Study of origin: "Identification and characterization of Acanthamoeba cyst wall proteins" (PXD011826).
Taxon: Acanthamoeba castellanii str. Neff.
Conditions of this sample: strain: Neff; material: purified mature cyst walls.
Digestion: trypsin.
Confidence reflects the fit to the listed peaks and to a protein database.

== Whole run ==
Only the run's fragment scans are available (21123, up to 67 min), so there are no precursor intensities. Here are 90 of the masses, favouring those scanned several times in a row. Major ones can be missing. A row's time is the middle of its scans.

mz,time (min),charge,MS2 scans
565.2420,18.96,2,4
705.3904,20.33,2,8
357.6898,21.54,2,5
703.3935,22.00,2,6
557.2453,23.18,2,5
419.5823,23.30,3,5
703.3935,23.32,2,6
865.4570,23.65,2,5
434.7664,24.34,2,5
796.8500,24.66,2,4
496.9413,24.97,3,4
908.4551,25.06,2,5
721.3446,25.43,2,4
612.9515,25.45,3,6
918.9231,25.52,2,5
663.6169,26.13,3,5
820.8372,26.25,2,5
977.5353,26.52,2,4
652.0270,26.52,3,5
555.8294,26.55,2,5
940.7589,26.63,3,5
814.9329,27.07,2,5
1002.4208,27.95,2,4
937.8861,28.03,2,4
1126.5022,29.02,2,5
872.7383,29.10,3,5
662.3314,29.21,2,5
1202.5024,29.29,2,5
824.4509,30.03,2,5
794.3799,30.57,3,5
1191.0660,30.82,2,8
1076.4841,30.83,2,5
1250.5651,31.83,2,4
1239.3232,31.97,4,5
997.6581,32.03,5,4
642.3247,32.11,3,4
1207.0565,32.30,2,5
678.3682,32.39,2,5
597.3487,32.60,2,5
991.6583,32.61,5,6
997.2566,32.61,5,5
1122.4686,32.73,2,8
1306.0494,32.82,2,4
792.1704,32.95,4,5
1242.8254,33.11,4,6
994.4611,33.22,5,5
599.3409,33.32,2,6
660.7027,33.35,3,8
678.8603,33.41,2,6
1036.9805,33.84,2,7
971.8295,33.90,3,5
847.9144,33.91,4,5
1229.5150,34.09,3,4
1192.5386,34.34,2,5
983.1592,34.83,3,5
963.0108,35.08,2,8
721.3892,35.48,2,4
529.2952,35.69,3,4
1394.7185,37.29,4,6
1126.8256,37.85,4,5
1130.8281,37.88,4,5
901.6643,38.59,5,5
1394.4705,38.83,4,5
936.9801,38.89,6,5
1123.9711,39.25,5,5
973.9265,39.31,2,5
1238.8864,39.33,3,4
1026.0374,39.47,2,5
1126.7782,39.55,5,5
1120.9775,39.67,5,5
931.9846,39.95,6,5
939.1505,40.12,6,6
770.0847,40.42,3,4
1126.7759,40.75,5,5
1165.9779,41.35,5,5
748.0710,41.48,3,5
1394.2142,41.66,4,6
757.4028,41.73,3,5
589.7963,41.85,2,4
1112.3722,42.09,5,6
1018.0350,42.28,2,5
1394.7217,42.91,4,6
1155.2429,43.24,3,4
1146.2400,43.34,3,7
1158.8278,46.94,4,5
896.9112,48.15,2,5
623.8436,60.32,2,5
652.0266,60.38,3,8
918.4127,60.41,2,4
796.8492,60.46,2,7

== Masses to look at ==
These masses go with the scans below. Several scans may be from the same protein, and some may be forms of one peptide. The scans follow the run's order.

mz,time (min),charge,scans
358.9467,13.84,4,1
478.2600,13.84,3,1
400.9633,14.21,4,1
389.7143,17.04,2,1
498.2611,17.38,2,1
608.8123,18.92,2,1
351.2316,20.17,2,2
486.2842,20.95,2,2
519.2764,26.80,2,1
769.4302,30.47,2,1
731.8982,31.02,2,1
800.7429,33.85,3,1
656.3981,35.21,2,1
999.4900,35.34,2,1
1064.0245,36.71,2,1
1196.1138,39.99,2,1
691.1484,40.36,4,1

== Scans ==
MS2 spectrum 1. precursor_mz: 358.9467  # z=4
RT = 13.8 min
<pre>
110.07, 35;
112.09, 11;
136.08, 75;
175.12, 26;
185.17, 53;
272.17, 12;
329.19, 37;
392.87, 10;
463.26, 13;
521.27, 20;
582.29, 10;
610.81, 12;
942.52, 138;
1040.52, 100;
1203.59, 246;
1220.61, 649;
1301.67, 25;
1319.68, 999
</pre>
Best hit: IVYDRETQRPR, 0.99
Peak assignments: 112.09 imm. R-17 | 136.08 imm. Y | 175.12 y1 | 185.17 a2 | 272.17 y2 | 329.19 y5^2 | 463.26 y7-17^2 | 610.81 y9^2 | 942.52 y7 | 1040.52 y8-17 | 1203.59 y9-17 | 1220.61 y9 | 1301.67 y10-18 | 1319.68 y10

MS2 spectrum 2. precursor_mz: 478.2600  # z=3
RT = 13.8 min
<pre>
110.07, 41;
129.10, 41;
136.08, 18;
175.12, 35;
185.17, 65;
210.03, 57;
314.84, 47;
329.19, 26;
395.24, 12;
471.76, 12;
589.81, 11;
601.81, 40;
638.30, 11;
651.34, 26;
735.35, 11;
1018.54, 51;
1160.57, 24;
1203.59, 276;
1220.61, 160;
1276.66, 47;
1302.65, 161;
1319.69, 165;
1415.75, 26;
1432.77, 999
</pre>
Same neutral mass as scan 1, at another charge and at about the same time. Shared peaks include that scan's y1, y5^2, y9 and y10.
Best hit: IVYDRETQRPR, 0.99
Peak assignments: 136.08 imm. Y | 175.12 y1 | 185.17 a2 | 329.19 y5^2 | 471.76 y7^2 | 601.81 y9-18^2 | 651.34 y10-18^2 | 1203.59 y9-17 | 1220.61 y9 | 1302.65 y10-17 | 1319.69 y10 | 1432.77 precursor

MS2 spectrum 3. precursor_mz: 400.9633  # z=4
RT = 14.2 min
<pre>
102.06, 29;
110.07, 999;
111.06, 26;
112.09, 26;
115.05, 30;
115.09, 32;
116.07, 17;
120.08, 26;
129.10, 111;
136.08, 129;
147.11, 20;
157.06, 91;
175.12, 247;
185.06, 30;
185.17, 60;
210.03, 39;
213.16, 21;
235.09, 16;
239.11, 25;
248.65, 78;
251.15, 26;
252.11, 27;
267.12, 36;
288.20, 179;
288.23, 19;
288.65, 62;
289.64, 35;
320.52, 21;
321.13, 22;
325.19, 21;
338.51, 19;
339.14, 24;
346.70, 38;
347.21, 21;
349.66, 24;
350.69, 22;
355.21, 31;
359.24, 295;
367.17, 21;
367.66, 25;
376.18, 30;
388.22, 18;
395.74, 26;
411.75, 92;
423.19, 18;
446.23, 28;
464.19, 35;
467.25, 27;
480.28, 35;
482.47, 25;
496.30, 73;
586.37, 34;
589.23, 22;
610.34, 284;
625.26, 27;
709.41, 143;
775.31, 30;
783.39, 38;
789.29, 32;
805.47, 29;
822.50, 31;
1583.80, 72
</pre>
Best hit: SNHTTTHLVNHALR, 0.99
Peak assignments: 110.07 imm. H | 112.09 imm. R-17 | 175.12 y1 | 185.06 b2-17 | 185.17 internal LV-28 | 213.16 internal LV | 239.11 internal HT | 248.65 y4^2 | 251.15 internal HL | 252.11 internal NH | 288.20 y2 | 320.52 y8^3 | 321.13 b3-18 | 339.14 b3 | 346.70 y6-17^2 | 350.69 y12^4 | 355.21 y6^2 | 359.24 y3 | 411.75 y7^2 | 467.25 y12^3 | 480.28 y8^2 | 496.30 y4 | 610.34 y5 | 625.26 b6-17 | 709.41 y6 | 805.47 y7-17 | 822.50 y7

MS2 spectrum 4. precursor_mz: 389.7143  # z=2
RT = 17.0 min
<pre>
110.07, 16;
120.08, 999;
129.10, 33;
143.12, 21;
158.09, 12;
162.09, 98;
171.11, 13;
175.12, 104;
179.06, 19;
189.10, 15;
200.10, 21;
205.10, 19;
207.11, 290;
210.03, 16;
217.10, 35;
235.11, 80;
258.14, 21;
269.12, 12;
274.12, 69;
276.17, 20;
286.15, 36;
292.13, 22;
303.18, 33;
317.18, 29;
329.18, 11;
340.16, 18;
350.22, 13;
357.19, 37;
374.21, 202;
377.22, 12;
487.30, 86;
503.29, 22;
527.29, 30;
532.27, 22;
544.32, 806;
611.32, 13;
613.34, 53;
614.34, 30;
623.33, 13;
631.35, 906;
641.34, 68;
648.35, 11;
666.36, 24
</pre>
Best hit: FSGLAQR, 0.99
Peak assignments: 120.08 imm. F | 143.12 internal GL-28 | 158.09 y1-17 | 171.11 internal GL | 175.12 y1 | 200.10 internal AQ | 207.11 a2 | 217.10 b2-18 | 235.11 b2 | 258.14 internal SGL | 274.12 b3-18 | 286.15 y2-17 | 292.13 b3 | 303.18 y2 | 329.18 internal SGLA | 357.19 y3-17 | 374.21 y3 | 487.30 y4 | 527.29 y5-17 | 544.32 y5 | 613.34 y6-18 | 631.35 y6

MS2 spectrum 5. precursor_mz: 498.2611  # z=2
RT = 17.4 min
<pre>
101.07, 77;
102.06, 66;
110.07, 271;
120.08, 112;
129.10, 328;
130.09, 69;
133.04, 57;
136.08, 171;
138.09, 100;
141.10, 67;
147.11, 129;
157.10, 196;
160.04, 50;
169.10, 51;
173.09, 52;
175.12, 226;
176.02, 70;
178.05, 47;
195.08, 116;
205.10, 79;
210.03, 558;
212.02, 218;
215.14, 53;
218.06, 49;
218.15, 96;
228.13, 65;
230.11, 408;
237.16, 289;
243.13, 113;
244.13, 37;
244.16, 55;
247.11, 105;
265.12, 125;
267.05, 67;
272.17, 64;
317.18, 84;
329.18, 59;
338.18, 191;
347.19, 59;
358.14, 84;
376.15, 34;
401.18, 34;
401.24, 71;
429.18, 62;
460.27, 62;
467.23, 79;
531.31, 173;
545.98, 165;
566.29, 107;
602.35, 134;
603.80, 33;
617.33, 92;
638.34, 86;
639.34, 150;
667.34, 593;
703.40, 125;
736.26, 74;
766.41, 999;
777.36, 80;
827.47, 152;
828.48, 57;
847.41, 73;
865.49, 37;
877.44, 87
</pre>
Best hit: TQVTVEYR, 0.99
Peak assignments: 101.07 imm. Q | 102.06 imm. E | 136.08 imm. Y | 175.12 y1 | 230.11 b2 | 329.18 b3 | 338.18 y2 | 467.23 y3 | 566.29 y4 | 667.34 y5 | 766.41 y6 | 877.44 y7-17

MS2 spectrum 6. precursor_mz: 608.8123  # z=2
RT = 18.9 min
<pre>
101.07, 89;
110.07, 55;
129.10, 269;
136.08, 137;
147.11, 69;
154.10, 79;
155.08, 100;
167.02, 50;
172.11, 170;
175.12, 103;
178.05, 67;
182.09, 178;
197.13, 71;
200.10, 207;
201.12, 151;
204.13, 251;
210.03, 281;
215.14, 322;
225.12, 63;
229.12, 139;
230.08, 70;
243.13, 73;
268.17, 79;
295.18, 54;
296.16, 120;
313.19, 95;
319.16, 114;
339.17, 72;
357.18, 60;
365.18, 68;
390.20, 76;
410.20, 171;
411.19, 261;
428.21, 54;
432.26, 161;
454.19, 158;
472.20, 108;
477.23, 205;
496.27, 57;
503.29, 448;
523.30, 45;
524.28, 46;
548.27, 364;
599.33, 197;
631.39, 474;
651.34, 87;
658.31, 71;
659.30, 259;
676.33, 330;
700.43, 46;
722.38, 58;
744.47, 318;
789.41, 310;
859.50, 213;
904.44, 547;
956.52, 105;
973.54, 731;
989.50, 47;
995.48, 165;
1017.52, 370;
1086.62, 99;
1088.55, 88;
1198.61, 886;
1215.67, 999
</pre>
Best hit: QAIDIQASADGK, 0.99
Peak assignments: 101.07 a1 | 129.10 y1-18 | 147.11 y1 | 172.11 a2 | 182.09 b2-18 | 200.10 b2 | 204.13 y2 | 295.18 b3-18 | 296.16 b3-17 | 313.19 b3 | 319.16 y3 | 390.20 y4 | 410.20 b4-18 | 411.19 b4-17 | 428.21 b4 | 477.23 y5 | 524.28 b5-17 | 548.27 y6 | 651.34 b6-18 | 658.31 y7-18 | 659.30 y7-17 | 676.33 y7 | 722.38 b7-18 | 789.41 y8 | 904.44 y9 | 995.48 b10-18 | 1017.52 y10 | 1088.55 y11
Likely also present: EINDLKAGSLR, 2+, precursor 608.34. Ions: 175.12 y1 | 243.13 b2 | 357.18 b3 | 432.26 y4 | 472.20 b4 | 503.29 y5 | 631.39 y6 | 744.47 y7 | 859.50 y8 | 973.54 y9 | 1086.62 y10

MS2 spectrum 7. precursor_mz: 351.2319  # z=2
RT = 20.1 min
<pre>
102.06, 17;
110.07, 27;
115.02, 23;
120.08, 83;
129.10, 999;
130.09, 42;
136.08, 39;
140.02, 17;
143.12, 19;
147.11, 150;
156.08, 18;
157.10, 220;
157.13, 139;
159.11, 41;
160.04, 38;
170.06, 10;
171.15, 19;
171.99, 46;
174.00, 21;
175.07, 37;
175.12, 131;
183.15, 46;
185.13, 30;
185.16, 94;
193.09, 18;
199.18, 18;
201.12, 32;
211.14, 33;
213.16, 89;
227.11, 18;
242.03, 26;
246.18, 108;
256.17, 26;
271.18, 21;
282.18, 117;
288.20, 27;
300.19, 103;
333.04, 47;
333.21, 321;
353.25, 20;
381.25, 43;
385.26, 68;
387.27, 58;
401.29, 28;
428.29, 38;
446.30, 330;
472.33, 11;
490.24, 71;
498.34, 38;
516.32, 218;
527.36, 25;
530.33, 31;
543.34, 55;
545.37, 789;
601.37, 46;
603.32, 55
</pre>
Best hit: GVVLSVK, 0.98
Peak assignments: 129.10 a2 | 130.09 y1-17 | 147.11 y1 | 157.10 b2 | 185.16 internal VL-28 | 201.12 internal LS | 213.16 internal VL | 246.18 y2 | 256.17 b3 | 282.18 internal VLS-18 | 300.19 internal VLS | 333.21 y3 | 428.29 y4-18 | 446.30 y4 | 527.36 y5-18 | 545.37 y5

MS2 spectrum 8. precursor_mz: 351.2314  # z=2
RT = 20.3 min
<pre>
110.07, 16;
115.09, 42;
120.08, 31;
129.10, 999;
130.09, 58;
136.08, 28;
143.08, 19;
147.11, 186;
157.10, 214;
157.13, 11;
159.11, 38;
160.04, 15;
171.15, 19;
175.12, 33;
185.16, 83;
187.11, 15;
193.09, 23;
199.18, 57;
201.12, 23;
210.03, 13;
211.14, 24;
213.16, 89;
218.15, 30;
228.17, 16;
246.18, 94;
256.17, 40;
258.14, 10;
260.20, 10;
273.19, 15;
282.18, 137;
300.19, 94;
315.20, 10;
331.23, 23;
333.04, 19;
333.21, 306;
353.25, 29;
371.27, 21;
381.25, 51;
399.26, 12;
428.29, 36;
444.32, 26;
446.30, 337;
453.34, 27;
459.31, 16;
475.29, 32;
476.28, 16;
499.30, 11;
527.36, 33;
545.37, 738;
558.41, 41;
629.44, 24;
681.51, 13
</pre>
The same precursor as scan 7 and at about the same time. Shared peaks include scan 7's b2, b3, y1, y2, y3, y4 and y5.
Best hit: GVVLSVK, 0.98
Peak assignments: 129.10 a2 | 130.09 y1-17 | 147.11 y1 | 157.10 b2 | 159.11 internal SV-28 | 185.16 internal VL-28 | 187.11 internal SV | 201.12 internal LS | 213.16 internal VL | 228.17 a3 | 246.18 y2 | 256.17 b3 | 273.19 y5^2 | 282.18 internal VLS-18 | 300.19 internal VLS | 315.20 y3-18 | 333.21 y3 | 399.26 internal VVLS | 428.29 y4-18 | 446.30 y4 | 527.36 y5-18 | 545.37 y5

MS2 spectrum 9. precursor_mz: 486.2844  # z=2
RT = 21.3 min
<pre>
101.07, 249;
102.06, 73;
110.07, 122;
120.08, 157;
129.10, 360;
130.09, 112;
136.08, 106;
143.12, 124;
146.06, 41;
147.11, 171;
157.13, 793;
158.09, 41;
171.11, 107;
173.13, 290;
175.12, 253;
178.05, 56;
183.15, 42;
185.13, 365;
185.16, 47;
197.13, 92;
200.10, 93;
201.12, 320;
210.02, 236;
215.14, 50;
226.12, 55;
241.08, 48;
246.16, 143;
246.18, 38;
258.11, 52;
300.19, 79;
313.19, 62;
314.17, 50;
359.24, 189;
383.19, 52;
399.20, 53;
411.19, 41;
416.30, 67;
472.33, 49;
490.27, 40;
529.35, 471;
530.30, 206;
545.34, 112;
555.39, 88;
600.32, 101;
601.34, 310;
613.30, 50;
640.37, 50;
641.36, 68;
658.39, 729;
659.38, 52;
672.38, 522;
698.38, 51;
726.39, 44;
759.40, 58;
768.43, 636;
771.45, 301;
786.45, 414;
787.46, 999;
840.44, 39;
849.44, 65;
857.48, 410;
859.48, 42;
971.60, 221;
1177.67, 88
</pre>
Best hit: SLVAAGLANR, 0.99
Peak assignments: 158.09 y1-17 | 173.13 a2 | 175.12 y1 | 200.10 internal AAG | 201.12 b2 | 300.19 b3 | 313.19 internal AAGL | 530.30 y5 | 601.34 y6 | 672.38 y7 | 771.45 y8

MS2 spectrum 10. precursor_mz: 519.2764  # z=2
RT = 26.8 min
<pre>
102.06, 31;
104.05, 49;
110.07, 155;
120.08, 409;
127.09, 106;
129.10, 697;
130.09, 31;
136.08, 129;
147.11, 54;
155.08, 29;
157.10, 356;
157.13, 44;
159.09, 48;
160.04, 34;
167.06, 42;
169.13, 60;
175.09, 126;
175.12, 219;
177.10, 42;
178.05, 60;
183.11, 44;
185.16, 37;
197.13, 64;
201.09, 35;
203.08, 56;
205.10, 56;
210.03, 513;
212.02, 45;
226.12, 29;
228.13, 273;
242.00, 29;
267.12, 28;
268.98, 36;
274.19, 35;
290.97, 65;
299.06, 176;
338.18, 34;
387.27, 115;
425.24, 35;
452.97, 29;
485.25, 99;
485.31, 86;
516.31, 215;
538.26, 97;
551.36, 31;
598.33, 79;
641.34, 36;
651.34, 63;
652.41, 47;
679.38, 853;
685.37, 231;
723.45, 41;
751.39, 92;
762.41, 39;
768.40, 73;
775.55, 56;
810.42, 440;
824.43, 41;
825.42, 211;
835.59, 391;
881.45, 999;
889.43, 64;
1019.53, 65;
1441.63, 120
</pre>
Best hit: GVAMYELVR, 0.99
Peak assignments: 102.06 imm. E | 104.05 imm. M | 129.10 a2 | 136.08 imm. Y | 157.10 b2 | 175.09 internal AM-28 | 175.12 y1 | 203.08 internal AM | 228.13 b3 | 274.19 y2 | 387.27 y3 | 516.31 y4 | 679.38 y5 | 810.42 y6 | 881.45 y7

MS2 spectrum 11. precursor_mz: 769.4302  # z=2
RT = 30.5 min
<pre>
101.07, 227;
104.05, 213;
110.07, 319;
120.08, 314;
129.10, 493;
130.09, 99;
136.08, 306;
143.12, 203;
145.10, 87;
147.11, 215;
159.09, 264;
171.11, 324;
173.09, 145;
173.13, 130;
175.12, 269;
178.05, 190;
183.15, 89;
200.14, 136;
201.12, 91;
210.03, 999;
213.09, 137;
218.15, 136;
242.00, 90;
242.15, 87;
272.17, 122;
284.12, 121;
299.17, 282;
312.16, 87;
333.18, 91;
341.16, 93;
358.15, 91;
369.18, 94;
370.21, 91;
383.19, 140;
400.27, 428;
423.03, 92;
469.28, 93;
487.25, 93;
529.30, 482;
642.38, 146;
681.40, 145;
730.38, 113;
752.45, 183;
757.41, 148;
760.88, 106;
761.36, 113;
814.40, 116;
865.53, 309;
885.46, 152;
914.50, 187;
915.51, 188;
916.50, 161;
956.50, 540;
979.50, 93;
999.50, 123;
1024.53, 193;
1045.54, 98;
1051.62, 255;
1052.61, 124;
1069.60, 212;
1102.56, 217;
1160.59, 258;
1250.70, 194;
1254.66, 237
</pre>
Best hit: AVLGQIAQDLPVDAK, 0.99
Peak assignments: 101.07 imm. Q | 129.10 y1-18 | 130.09 y1-17 | 143.12 a2 | 147.11 y1 | 171.11 b2 | 200.14 y2-18 | 201.12 y2-17 | 218.15 y2 | 299.17 internal LGQ | 312.16 internal PVD | 333.18 y3 | 370.21 y7-18^2 | 383.19 internal PVDA | 469.28 b5 | 529.30 y5 | 642.38 y6 | 757.41 y7 | 885.46 y8 | 956.50 y9 | 1069.60 y10 | 1254.66 y12

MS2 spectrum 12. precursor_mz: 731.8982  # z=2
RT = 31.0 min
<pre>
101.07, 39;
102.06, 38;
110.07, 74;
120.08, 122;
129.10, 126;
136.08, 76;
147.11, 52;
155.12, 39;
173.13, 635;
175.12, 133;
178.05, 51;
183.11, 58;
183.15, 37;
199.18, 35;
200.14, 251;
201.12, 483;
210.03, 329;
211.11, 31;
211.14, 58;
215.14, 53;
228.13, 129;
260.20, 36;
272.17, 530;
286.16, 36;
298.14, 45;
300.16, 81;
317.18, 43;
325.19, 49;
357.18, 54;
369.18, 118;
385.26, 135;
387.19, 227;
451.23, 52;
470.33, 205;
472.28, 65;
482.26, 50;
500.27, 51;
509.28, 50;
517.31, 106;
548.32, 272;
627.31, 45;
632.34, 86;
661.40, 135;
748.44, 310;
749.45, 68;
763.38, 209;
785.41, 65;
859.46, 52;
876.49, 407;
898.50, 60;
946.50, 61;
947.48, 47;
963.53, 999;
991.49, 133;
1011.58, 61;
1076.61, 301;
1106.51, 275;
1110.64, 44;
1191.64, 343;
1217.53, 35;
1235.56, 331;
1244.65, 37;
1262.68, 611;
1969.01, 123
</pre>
Best hit: SIADLSQSIYIPR, 0.99
Peak assignments: 101.07 imm. Q | 136.08 imm. Y | 173.13 a2 | 175.12 y1 | 183.11 b2-18 | 183.15 internal IP-28 | 201.12 b2 | 211.14 internal IP | 272.17 y2 | 300.16 internal IAD | 369.18 b4-18 | 385.26 y3 | 387.19 b4 | 472.28 a5 | 482.26 y8^2 | 500.27 b5 | 548.32 y4 | 661.40 y5 | 748.44 y6 | 859.46 y7-17 | 876.49 y7 | 946.50 y8-17 | 963.53 y8 | 1076.61 y9 | 1244.65 y11-18 | 1262.68 y11

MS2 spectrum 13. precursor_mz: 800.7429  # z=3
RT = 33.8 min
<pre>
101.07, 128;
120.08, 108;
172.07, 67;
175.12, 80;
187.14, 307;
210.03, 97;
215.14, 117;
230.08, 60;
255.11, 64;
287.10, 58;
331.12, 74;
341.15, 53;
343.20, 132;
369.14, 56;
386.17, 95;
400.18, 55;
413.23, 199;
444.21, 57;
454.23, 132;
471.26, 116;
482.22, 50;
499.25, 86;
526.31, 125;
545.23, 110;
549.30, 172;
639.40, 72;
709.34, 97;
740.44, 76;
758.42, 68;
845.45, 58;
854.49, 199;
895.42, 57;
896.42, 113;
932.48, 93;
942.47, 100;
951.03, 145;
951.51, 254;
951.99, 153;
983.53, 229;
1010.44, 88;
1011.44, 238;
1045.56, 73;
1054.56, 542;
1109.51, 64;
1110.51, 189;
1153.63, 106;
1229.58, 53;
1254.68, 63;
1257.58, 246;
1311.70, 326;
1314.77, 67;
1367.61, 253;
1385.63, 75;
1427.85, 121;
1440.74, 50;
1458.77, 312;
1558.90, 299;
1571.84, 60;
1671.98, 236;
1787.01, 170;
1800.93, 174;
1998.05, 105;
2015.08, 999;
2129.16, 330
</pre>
Best hit: VGDNITGGDIFGTVAENTLITHR, 0.99
Peak assignments: 120.08 imm. F | 175.12 y1 | 187.14 internal IT-28 | 215.14 internal IT | 230.08 internal DN | 287.10 internal GDN | 331.12 internal TGGD | 369.14 b4-17 | 386.17 b4 | 400.18 internal GDNI | 413.23 y3 | 444.21 internal DNIT | 471.26 a5 | 482.22 b5-17 | 499.25 b5 | 526.31 y4 | 639.40 y5 | 740.44 y6 | 854.49 y7 | 942.47 y18-18^2 | 983.53 y8 | 1054.56 y9 | 1153.63 y10 | 1229.58 b13-18 | 1254.68 y11 | 1311.70 y12 | 1440.74 y13-18 | 1458.77 y13 | 1571.84 y14 | 1800.93 y17 | 1998.05 y19-17 | 2015.08 y19

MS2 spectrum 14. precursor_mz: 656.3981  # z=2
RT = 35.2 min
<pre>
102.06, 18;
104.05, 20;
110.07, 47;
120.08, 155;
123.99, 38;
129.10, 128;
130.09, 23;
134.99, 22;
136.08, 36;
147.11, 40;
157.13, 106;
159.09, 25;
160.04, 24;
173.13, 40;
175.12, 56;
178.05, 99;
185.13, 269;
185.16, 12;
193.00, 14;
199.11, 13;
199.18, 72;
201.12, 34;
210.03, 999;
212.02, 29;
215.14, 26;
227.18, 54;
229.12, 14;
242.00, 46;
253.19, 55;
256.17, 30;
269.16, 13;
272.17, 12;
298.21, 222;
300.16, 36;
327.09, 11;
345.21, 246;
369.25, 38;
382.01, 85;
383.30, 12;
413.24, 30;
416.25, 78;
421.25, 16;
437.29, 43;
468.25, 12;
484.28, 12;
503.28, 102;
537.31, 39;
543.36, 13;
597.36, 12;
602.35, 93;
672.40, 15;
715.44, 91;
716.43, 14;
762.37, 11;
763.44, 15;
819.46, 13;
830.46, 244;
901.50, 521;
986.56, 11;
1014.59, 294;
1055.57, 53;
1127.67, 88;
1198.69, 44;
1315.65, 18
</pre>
Best hit: LALLADLVSAPTK, 0.99
Peak assignments: 129.10 y1-18 | 130.09 y1-17 | 147.11 y1 | 157.13 a2 | 185.13 b2 | 199.11 internal PT | 199.18 internal LL-28 | 201.12 internal DL-28 | 227.18 internal LL | 229.12 internal DL | 298.21 b3 | 300.16 internal LAD | 345.21 y3 | 369.25 internal ALLA | 413.24 internal LLAD | 416.25 y4 | 503.28 y5 | 597.36 b6 | 602.35 y6 | 715.44 y7 | 830.46 y8 | 901.50 y9 | 1014.59 y10 | 1127.67 y11

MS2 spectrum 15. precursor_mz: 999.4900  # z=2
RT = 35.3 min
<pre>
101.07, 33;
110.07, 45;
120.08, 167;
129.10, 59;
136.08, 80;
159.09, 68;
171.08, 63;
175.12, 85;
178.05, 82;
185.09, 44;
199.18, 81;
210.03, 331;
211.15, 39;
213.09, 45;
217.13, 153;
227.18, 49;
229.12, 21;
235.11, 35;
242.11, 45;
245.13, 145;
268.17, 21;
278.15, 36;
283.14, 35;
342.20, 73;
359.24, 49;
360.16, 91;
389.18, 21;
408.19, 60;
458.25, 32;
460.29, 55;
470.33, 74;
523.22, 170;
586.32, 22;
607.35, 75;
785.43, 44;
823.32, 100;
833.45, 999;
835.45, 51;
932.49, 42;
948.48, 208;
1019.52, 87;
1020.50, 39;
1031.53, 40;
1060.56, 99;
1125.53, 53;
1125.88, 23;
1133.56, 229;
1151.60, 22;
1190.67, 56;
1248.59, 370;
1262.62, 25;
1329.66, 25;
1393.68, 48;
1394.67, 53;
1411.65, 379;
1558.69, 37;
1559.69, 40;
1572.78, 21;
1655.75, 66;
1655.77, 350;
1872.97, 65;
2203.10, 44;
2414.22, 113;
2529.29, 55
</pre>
Best hit: ILDPFYDNADPEFTALR via the M+1 peak, 0.99
Peak assignments: 120.08 imm. F | 136.08 imm. Y | 175.12 y1 | 185.09 internal DP-28 | 199.18 a2 | 213.09 internal DP | 217.13 internal PF-28 | 227.18 b2 | 229.12 internal LD | 245.13 internal PF | 342.20 b3 | 359.24 y3 | 360.16 internal DPF | 408.19 internal PFY | 460.29 y4 | 523.22 internal DPFY | 586.32 b5 | 607.35 y5 | 833.45 y7 | 948.48 y8 | 1019.52 y9 | 1133.56 y10 | 1248.59 y11 | 1411.65 y12 | 1655.77 y14

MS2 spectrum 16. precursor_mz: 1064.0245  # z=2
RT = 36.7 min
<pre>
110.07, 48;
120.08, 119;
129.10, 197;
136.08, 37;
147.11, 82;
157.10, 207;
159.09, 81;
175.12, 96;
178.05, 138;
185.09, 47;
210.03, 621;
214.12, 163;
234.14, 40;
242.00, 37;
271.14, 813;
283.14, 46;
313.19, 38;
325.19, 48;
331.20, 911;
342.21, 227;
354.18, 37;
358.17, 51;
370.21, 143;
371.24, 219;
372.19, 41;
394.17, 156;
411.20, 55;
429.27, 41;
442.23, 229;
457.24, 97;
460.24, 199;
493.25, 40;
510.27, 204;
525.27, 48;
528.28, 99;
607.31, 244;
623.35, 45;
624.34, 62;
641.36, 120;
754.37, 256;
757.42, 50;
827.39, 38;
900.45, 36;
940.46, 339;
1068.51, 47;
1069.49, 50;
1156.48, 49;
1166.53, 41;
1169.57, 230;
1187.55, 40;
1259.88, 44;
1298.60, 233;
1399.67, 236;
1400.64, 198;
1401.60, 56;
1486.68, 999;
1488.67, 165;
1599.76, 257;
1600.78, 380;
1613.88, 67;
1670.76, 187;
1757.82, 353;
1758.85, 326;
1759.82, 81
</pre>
Best hit: GVNVSALSTETQWFFEPSK, 0.99
Peak assignments: 120.08 imm. F | 129.10 a2 | 147.11 y1 | 157.10 b2 | 159.09 imm. W | 185.09 internal PS | 214.12 internal VN | 234.14 y2 | 271.14 b3 | 313.19 y3-18 | 331.20 y3 | 342.21 a4 | 370.21 b4 | 372.19 internal NVSA | 442.23 y4-18 | 457.24 b5 | 460.24 y4 | 510.27 b6-18 | 528.28 b6 | 607.31 y5 | 623.35 b7-18 | 624.34 b7-17 | 641.36 b7 | 754.37 y6 | 827.39 y14-17^2 | 940.46 y7 | 1068.51 y8 | 1169.57 y9 | 1298.60 y10 | 1399.67 y11 | 1486.68 y12 | 1599.76 y13 | 1757.82 y15

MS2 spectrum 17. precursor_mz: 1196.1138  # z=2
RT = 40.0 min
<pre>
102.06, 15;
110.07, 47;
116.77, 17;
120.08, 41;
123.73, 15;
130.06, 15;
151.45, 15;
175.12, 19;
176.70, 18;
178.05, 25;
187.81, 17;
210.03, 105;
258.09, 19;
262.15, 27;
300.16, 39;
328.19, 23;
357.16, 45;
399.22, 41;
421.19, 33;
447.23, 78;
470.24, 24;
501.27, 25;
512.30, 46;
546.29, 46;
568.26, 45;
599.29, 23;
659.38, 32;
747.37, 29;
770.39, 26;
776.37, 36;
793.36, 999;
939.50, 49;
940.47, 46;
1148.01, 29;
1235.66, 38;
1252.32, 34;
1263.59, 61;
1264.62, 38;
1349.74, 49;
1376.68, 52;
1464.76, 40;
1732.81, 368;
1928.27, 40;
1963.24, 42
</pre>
Best hit: VLDALFPC[Carbamidomethyl]VLGGTAAIPGAFGC[Carbamidomethyl]GK, 0.90
Peak assignments: 120.08 imm. F | 258.09 internal PC[Carbamidomethyl] | 300.16 internal LDA | 328.19 b3 | 357.16 internal PC[Carbamidomethyl]V | 399.22 b4 | 421.19 y4 | 447.23 internal DALF | 470.24 internal PC[Carbamidomethyl]VL | 512.30 b5 | 568.26 y5 | 659.38 b6 | 793.36 y8 | 940.47 y19^2 | 1263.59 y14 | 1376.68 y15

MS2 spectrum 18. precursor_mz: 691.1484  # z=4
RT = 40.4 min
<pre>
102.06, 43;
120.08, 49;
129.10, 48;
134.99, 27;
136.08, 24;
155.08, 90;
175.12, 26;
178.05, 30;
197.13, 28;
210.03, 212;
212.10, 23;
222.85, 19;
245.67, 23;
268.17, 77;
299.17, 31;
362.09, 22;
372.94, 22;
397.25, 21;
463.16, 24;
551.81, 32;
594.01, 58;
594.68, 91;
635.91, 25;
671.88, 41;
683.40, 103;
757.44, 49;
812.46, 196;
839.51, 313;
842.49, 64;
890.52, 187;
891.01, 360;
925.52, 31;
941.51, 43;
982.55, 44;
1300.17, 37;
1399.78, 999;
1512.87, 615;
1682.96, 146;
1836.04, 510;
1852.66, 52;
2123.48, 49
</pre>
Best hit: TGKPLSVELGPGILGQIFDGIQRPLR, 0.90
Peak assignments: 102.06 imm. E | 120.08 imm. F | 155.08 internal GP | 175.12 y1 | 212.10 internal GPG | 268.17 internal LGP | 299.17 internal LGQ | 594.01 y16^3 | 671.88 y11^2 | 683.40 b7 | 812.46 b8 | 839.51 y7 | 890.52 y16^2 | 925.52 b9 | 982.55 b10 | 1399.78 y12 | 1512.87 y13 | 1682.96 y15

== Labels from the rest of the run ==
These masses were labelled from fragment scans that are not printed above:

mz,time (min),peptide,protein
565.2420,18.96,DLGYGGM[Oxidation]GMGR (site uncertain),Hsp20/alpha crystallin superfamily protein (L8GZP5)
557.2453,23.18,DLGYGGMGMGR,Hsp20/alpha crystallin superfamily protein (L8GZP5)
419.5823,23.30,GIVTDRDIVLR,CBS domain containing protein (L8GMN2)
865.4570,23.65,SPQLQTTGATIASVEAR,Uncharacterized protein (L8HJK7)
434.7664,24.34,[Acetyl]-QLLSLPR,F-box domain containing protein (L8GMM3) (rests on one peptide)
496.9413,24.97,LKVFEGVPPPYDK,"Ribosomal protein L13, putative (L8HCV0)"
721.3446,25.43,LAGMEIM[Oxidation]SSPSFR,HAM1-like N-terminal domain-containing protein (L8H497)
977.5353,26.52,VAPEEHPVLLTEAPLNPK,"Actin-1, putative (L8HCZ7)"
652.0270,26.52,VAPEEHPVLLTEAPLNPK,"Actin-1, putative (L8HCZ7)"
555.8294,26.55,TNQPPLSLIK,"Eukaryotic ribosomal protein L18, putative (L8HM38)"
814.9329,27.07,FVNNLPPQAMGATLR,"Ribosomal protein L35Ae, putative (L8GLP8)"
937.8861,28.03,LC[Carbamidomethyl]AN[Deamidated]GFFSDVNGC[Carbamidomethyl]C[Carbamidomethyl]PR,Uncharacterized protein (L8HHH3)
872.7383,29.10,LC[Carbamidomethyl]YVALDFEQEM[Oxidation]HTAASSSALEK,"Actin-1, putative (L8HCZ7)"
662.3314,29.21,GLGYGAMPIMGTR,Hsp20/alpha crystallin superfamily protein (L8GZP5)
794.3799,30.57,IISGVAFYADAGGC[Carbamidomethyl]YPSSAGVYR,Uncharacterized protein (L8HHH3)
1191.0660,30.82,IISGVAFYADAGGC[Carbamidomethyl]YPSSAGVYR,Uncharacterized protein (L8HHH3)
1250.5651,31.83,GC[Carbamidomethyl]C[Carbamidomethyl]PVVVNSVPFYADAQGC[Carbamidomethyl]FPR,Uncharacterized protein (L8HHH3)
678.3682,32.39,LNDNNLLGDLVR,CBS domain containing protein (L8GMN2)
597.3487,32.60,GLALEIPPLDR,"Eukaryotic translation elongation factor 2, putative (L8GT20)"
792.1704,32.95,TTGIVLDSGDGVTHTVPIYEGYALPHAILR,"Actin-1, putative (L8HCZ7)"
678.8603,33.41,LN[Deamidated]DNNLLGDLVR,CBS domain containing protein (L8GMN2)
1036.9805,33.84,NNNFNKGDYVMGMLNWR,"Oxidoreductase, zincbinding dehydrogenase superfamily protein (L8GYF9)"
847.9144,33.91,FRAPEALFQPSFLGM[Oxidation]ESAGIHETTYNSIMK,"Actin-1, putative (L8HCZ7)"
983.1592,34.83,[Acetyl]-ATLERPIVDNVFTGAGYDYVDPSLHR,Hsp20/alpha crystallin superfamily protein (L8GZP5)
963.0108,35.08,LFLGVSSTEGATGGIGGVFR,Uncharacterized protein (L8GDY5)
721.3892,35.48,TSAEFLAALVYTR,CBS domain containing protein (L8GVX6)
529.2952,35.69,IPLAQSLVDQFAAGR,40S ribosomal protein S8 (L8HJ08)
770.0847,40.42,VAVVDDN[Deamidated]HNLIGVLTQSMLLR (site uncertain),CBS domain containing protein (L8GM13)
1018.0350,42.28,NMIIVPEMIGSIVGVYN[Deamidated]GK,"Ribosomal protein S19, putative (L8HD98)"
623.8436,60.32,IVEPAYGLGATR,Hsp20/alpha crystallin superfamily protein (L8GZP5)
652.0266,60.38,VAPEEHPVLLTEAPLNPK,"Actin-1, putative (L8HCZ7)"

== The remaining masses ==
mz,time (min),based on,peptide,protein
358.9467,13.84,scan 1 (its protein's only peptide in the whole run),IVYDRETQRPR,RNA recognition motif domain containing protein (L8HEN3) (rests on one peptide)
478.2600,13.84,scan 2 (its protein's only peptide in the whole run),IVYDRETQRPR,RNA recognition motif domain containing protein (L8HEN3) (rests on one peptide)
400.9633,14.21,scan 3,SNHTTTHLVNHALR,Alanine--tRNA ligase (L8GL86)
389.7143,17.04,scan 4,FSGLAQR,Ribosomal L28e protein family (L8H1F3)
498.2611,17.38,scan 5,TQVTVEYR,S-adenosylmethionine synthase (L8GI71)
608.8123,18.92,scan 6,QAIDIQASADGK,Ribosomal L28e protein family (L8H1F3)
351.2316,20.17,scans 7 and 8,GVVLSVK,Ribosomal L28e protein family (L8H1F3)
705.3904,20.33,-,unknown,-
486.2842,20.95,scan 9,SLVAAGLANR,S-adenosylmethionine synthase (L8GI71)
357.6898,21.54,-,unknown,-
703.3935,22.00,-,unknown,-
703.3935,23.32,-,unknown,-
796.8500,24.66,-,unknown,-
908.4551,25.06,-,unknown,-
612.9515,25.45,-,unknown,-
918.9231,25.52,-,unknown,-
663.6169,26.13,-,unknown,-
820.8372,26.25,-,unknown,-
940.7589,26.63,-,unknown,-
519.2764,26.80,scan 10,GVAMYELVR,H(+)-transporting two-sector ATPase (L8HH66)
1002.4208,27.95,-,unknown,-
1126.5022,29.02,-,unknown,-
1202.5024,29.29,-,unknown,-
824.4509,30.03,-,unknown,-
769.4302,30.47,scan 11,AVLGQIAQDLPVDAK,Alanine--tRNA ligase (L8GL86)
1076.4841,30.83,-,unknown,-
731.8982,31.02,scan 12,SIADLSQSIYIPR,H(+)-transporting two-sector ATPase (L8HH66)
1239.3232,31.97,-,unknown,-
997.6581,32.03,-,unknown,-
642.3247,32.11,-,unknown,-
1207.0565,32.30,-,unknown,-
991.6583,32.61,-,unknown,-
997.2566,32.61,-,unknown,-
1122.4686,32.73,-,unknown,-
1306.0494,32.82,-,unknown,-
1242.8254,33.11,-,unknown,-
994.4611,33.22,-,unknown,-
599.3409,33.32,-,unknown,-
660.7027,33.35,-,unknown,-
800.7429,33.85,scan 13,VGDNITGGDIFGTVAENTLITHR,H(+)-transporting two-sector ATPase (L8HH66)
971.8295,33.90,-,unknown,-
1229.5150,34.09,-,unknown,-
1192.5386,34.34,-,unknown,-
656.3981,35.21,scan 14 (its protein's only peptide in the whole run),LALLADLVSAPTK,Cellulase (Glycosyl hydrolase family 5) subfamily protein (L8GMH1) (rests on one peptide)
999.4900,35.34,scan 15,ILDPFYDNADPEFTALR via the M+1 peak,H(+)-transporting two-sector ATPase (L8HH66)
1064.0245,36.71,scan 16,GVNVSALSTETQWFFEPSK,H(+)-transporting two-sector ATPase (L8HH66)
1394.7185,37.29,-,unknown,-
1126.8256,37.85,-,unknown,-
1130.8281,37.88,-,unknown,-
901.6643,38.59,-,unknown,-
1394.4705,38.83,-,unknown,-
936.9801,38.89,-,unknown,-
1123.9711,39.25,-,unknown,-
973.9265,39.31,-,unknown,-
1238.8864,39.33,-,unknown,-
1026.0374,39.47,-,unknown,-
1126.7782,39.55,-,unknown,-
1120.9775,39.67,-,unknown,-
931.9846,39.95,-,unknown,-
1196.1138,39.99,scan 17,VLDALFPC[Carbamidomethyl]VLGGTAAIPGAFGC[Carbamidomethyl]GK,H(+)-transporting two-sector ATPase (L8HH66)
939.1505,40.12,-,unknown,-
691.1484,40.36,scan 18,TGKPLSVELGPGILGQIFDGIQRPLR,H(+)-transporting two-sector ATPase (L8HH66)
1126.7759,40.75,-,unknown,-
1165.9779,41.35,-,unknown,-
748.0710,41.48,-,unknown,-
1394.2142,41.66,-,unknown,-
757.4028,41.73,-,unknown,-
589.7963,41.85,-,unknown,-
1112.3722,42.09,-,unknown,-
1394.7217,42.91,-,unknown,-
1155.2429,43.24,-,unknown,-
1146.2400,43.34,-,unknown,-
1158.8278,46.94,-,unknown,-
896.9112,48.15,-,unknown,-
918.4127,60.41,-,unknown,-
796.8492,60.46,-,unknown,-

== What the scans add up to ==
- Scans 3 and 11: 2 peptides of Alanine--tRNA ligase (ACA1_076880, L8GL86). These scans cover residues 591-604 and 644-658 of its 954 residues.
- Scans 4, 6, 7 and 8: 3 peptides of Ribosomal L28e protein family (ACA1_236480, L8H1F3). These scans cover residues 27-52 of its 154 residues.
- Scans 5 and 9: 2 peptides of S-adenosylmethionine synthase (ACA1_091670, L8GI71). These scans cover residues 171-178 and 293-302 of its 388 residues.
- Scans 10, 12, 13, 15, 16, 17 and 18: 7 peptides of H(+)-transporting two-sector ATPase (ACA1_171100, L8HH66). These scans cover residues 3-11, 49-106, 110-132, 200-223 and 427-443 of its 582 residues.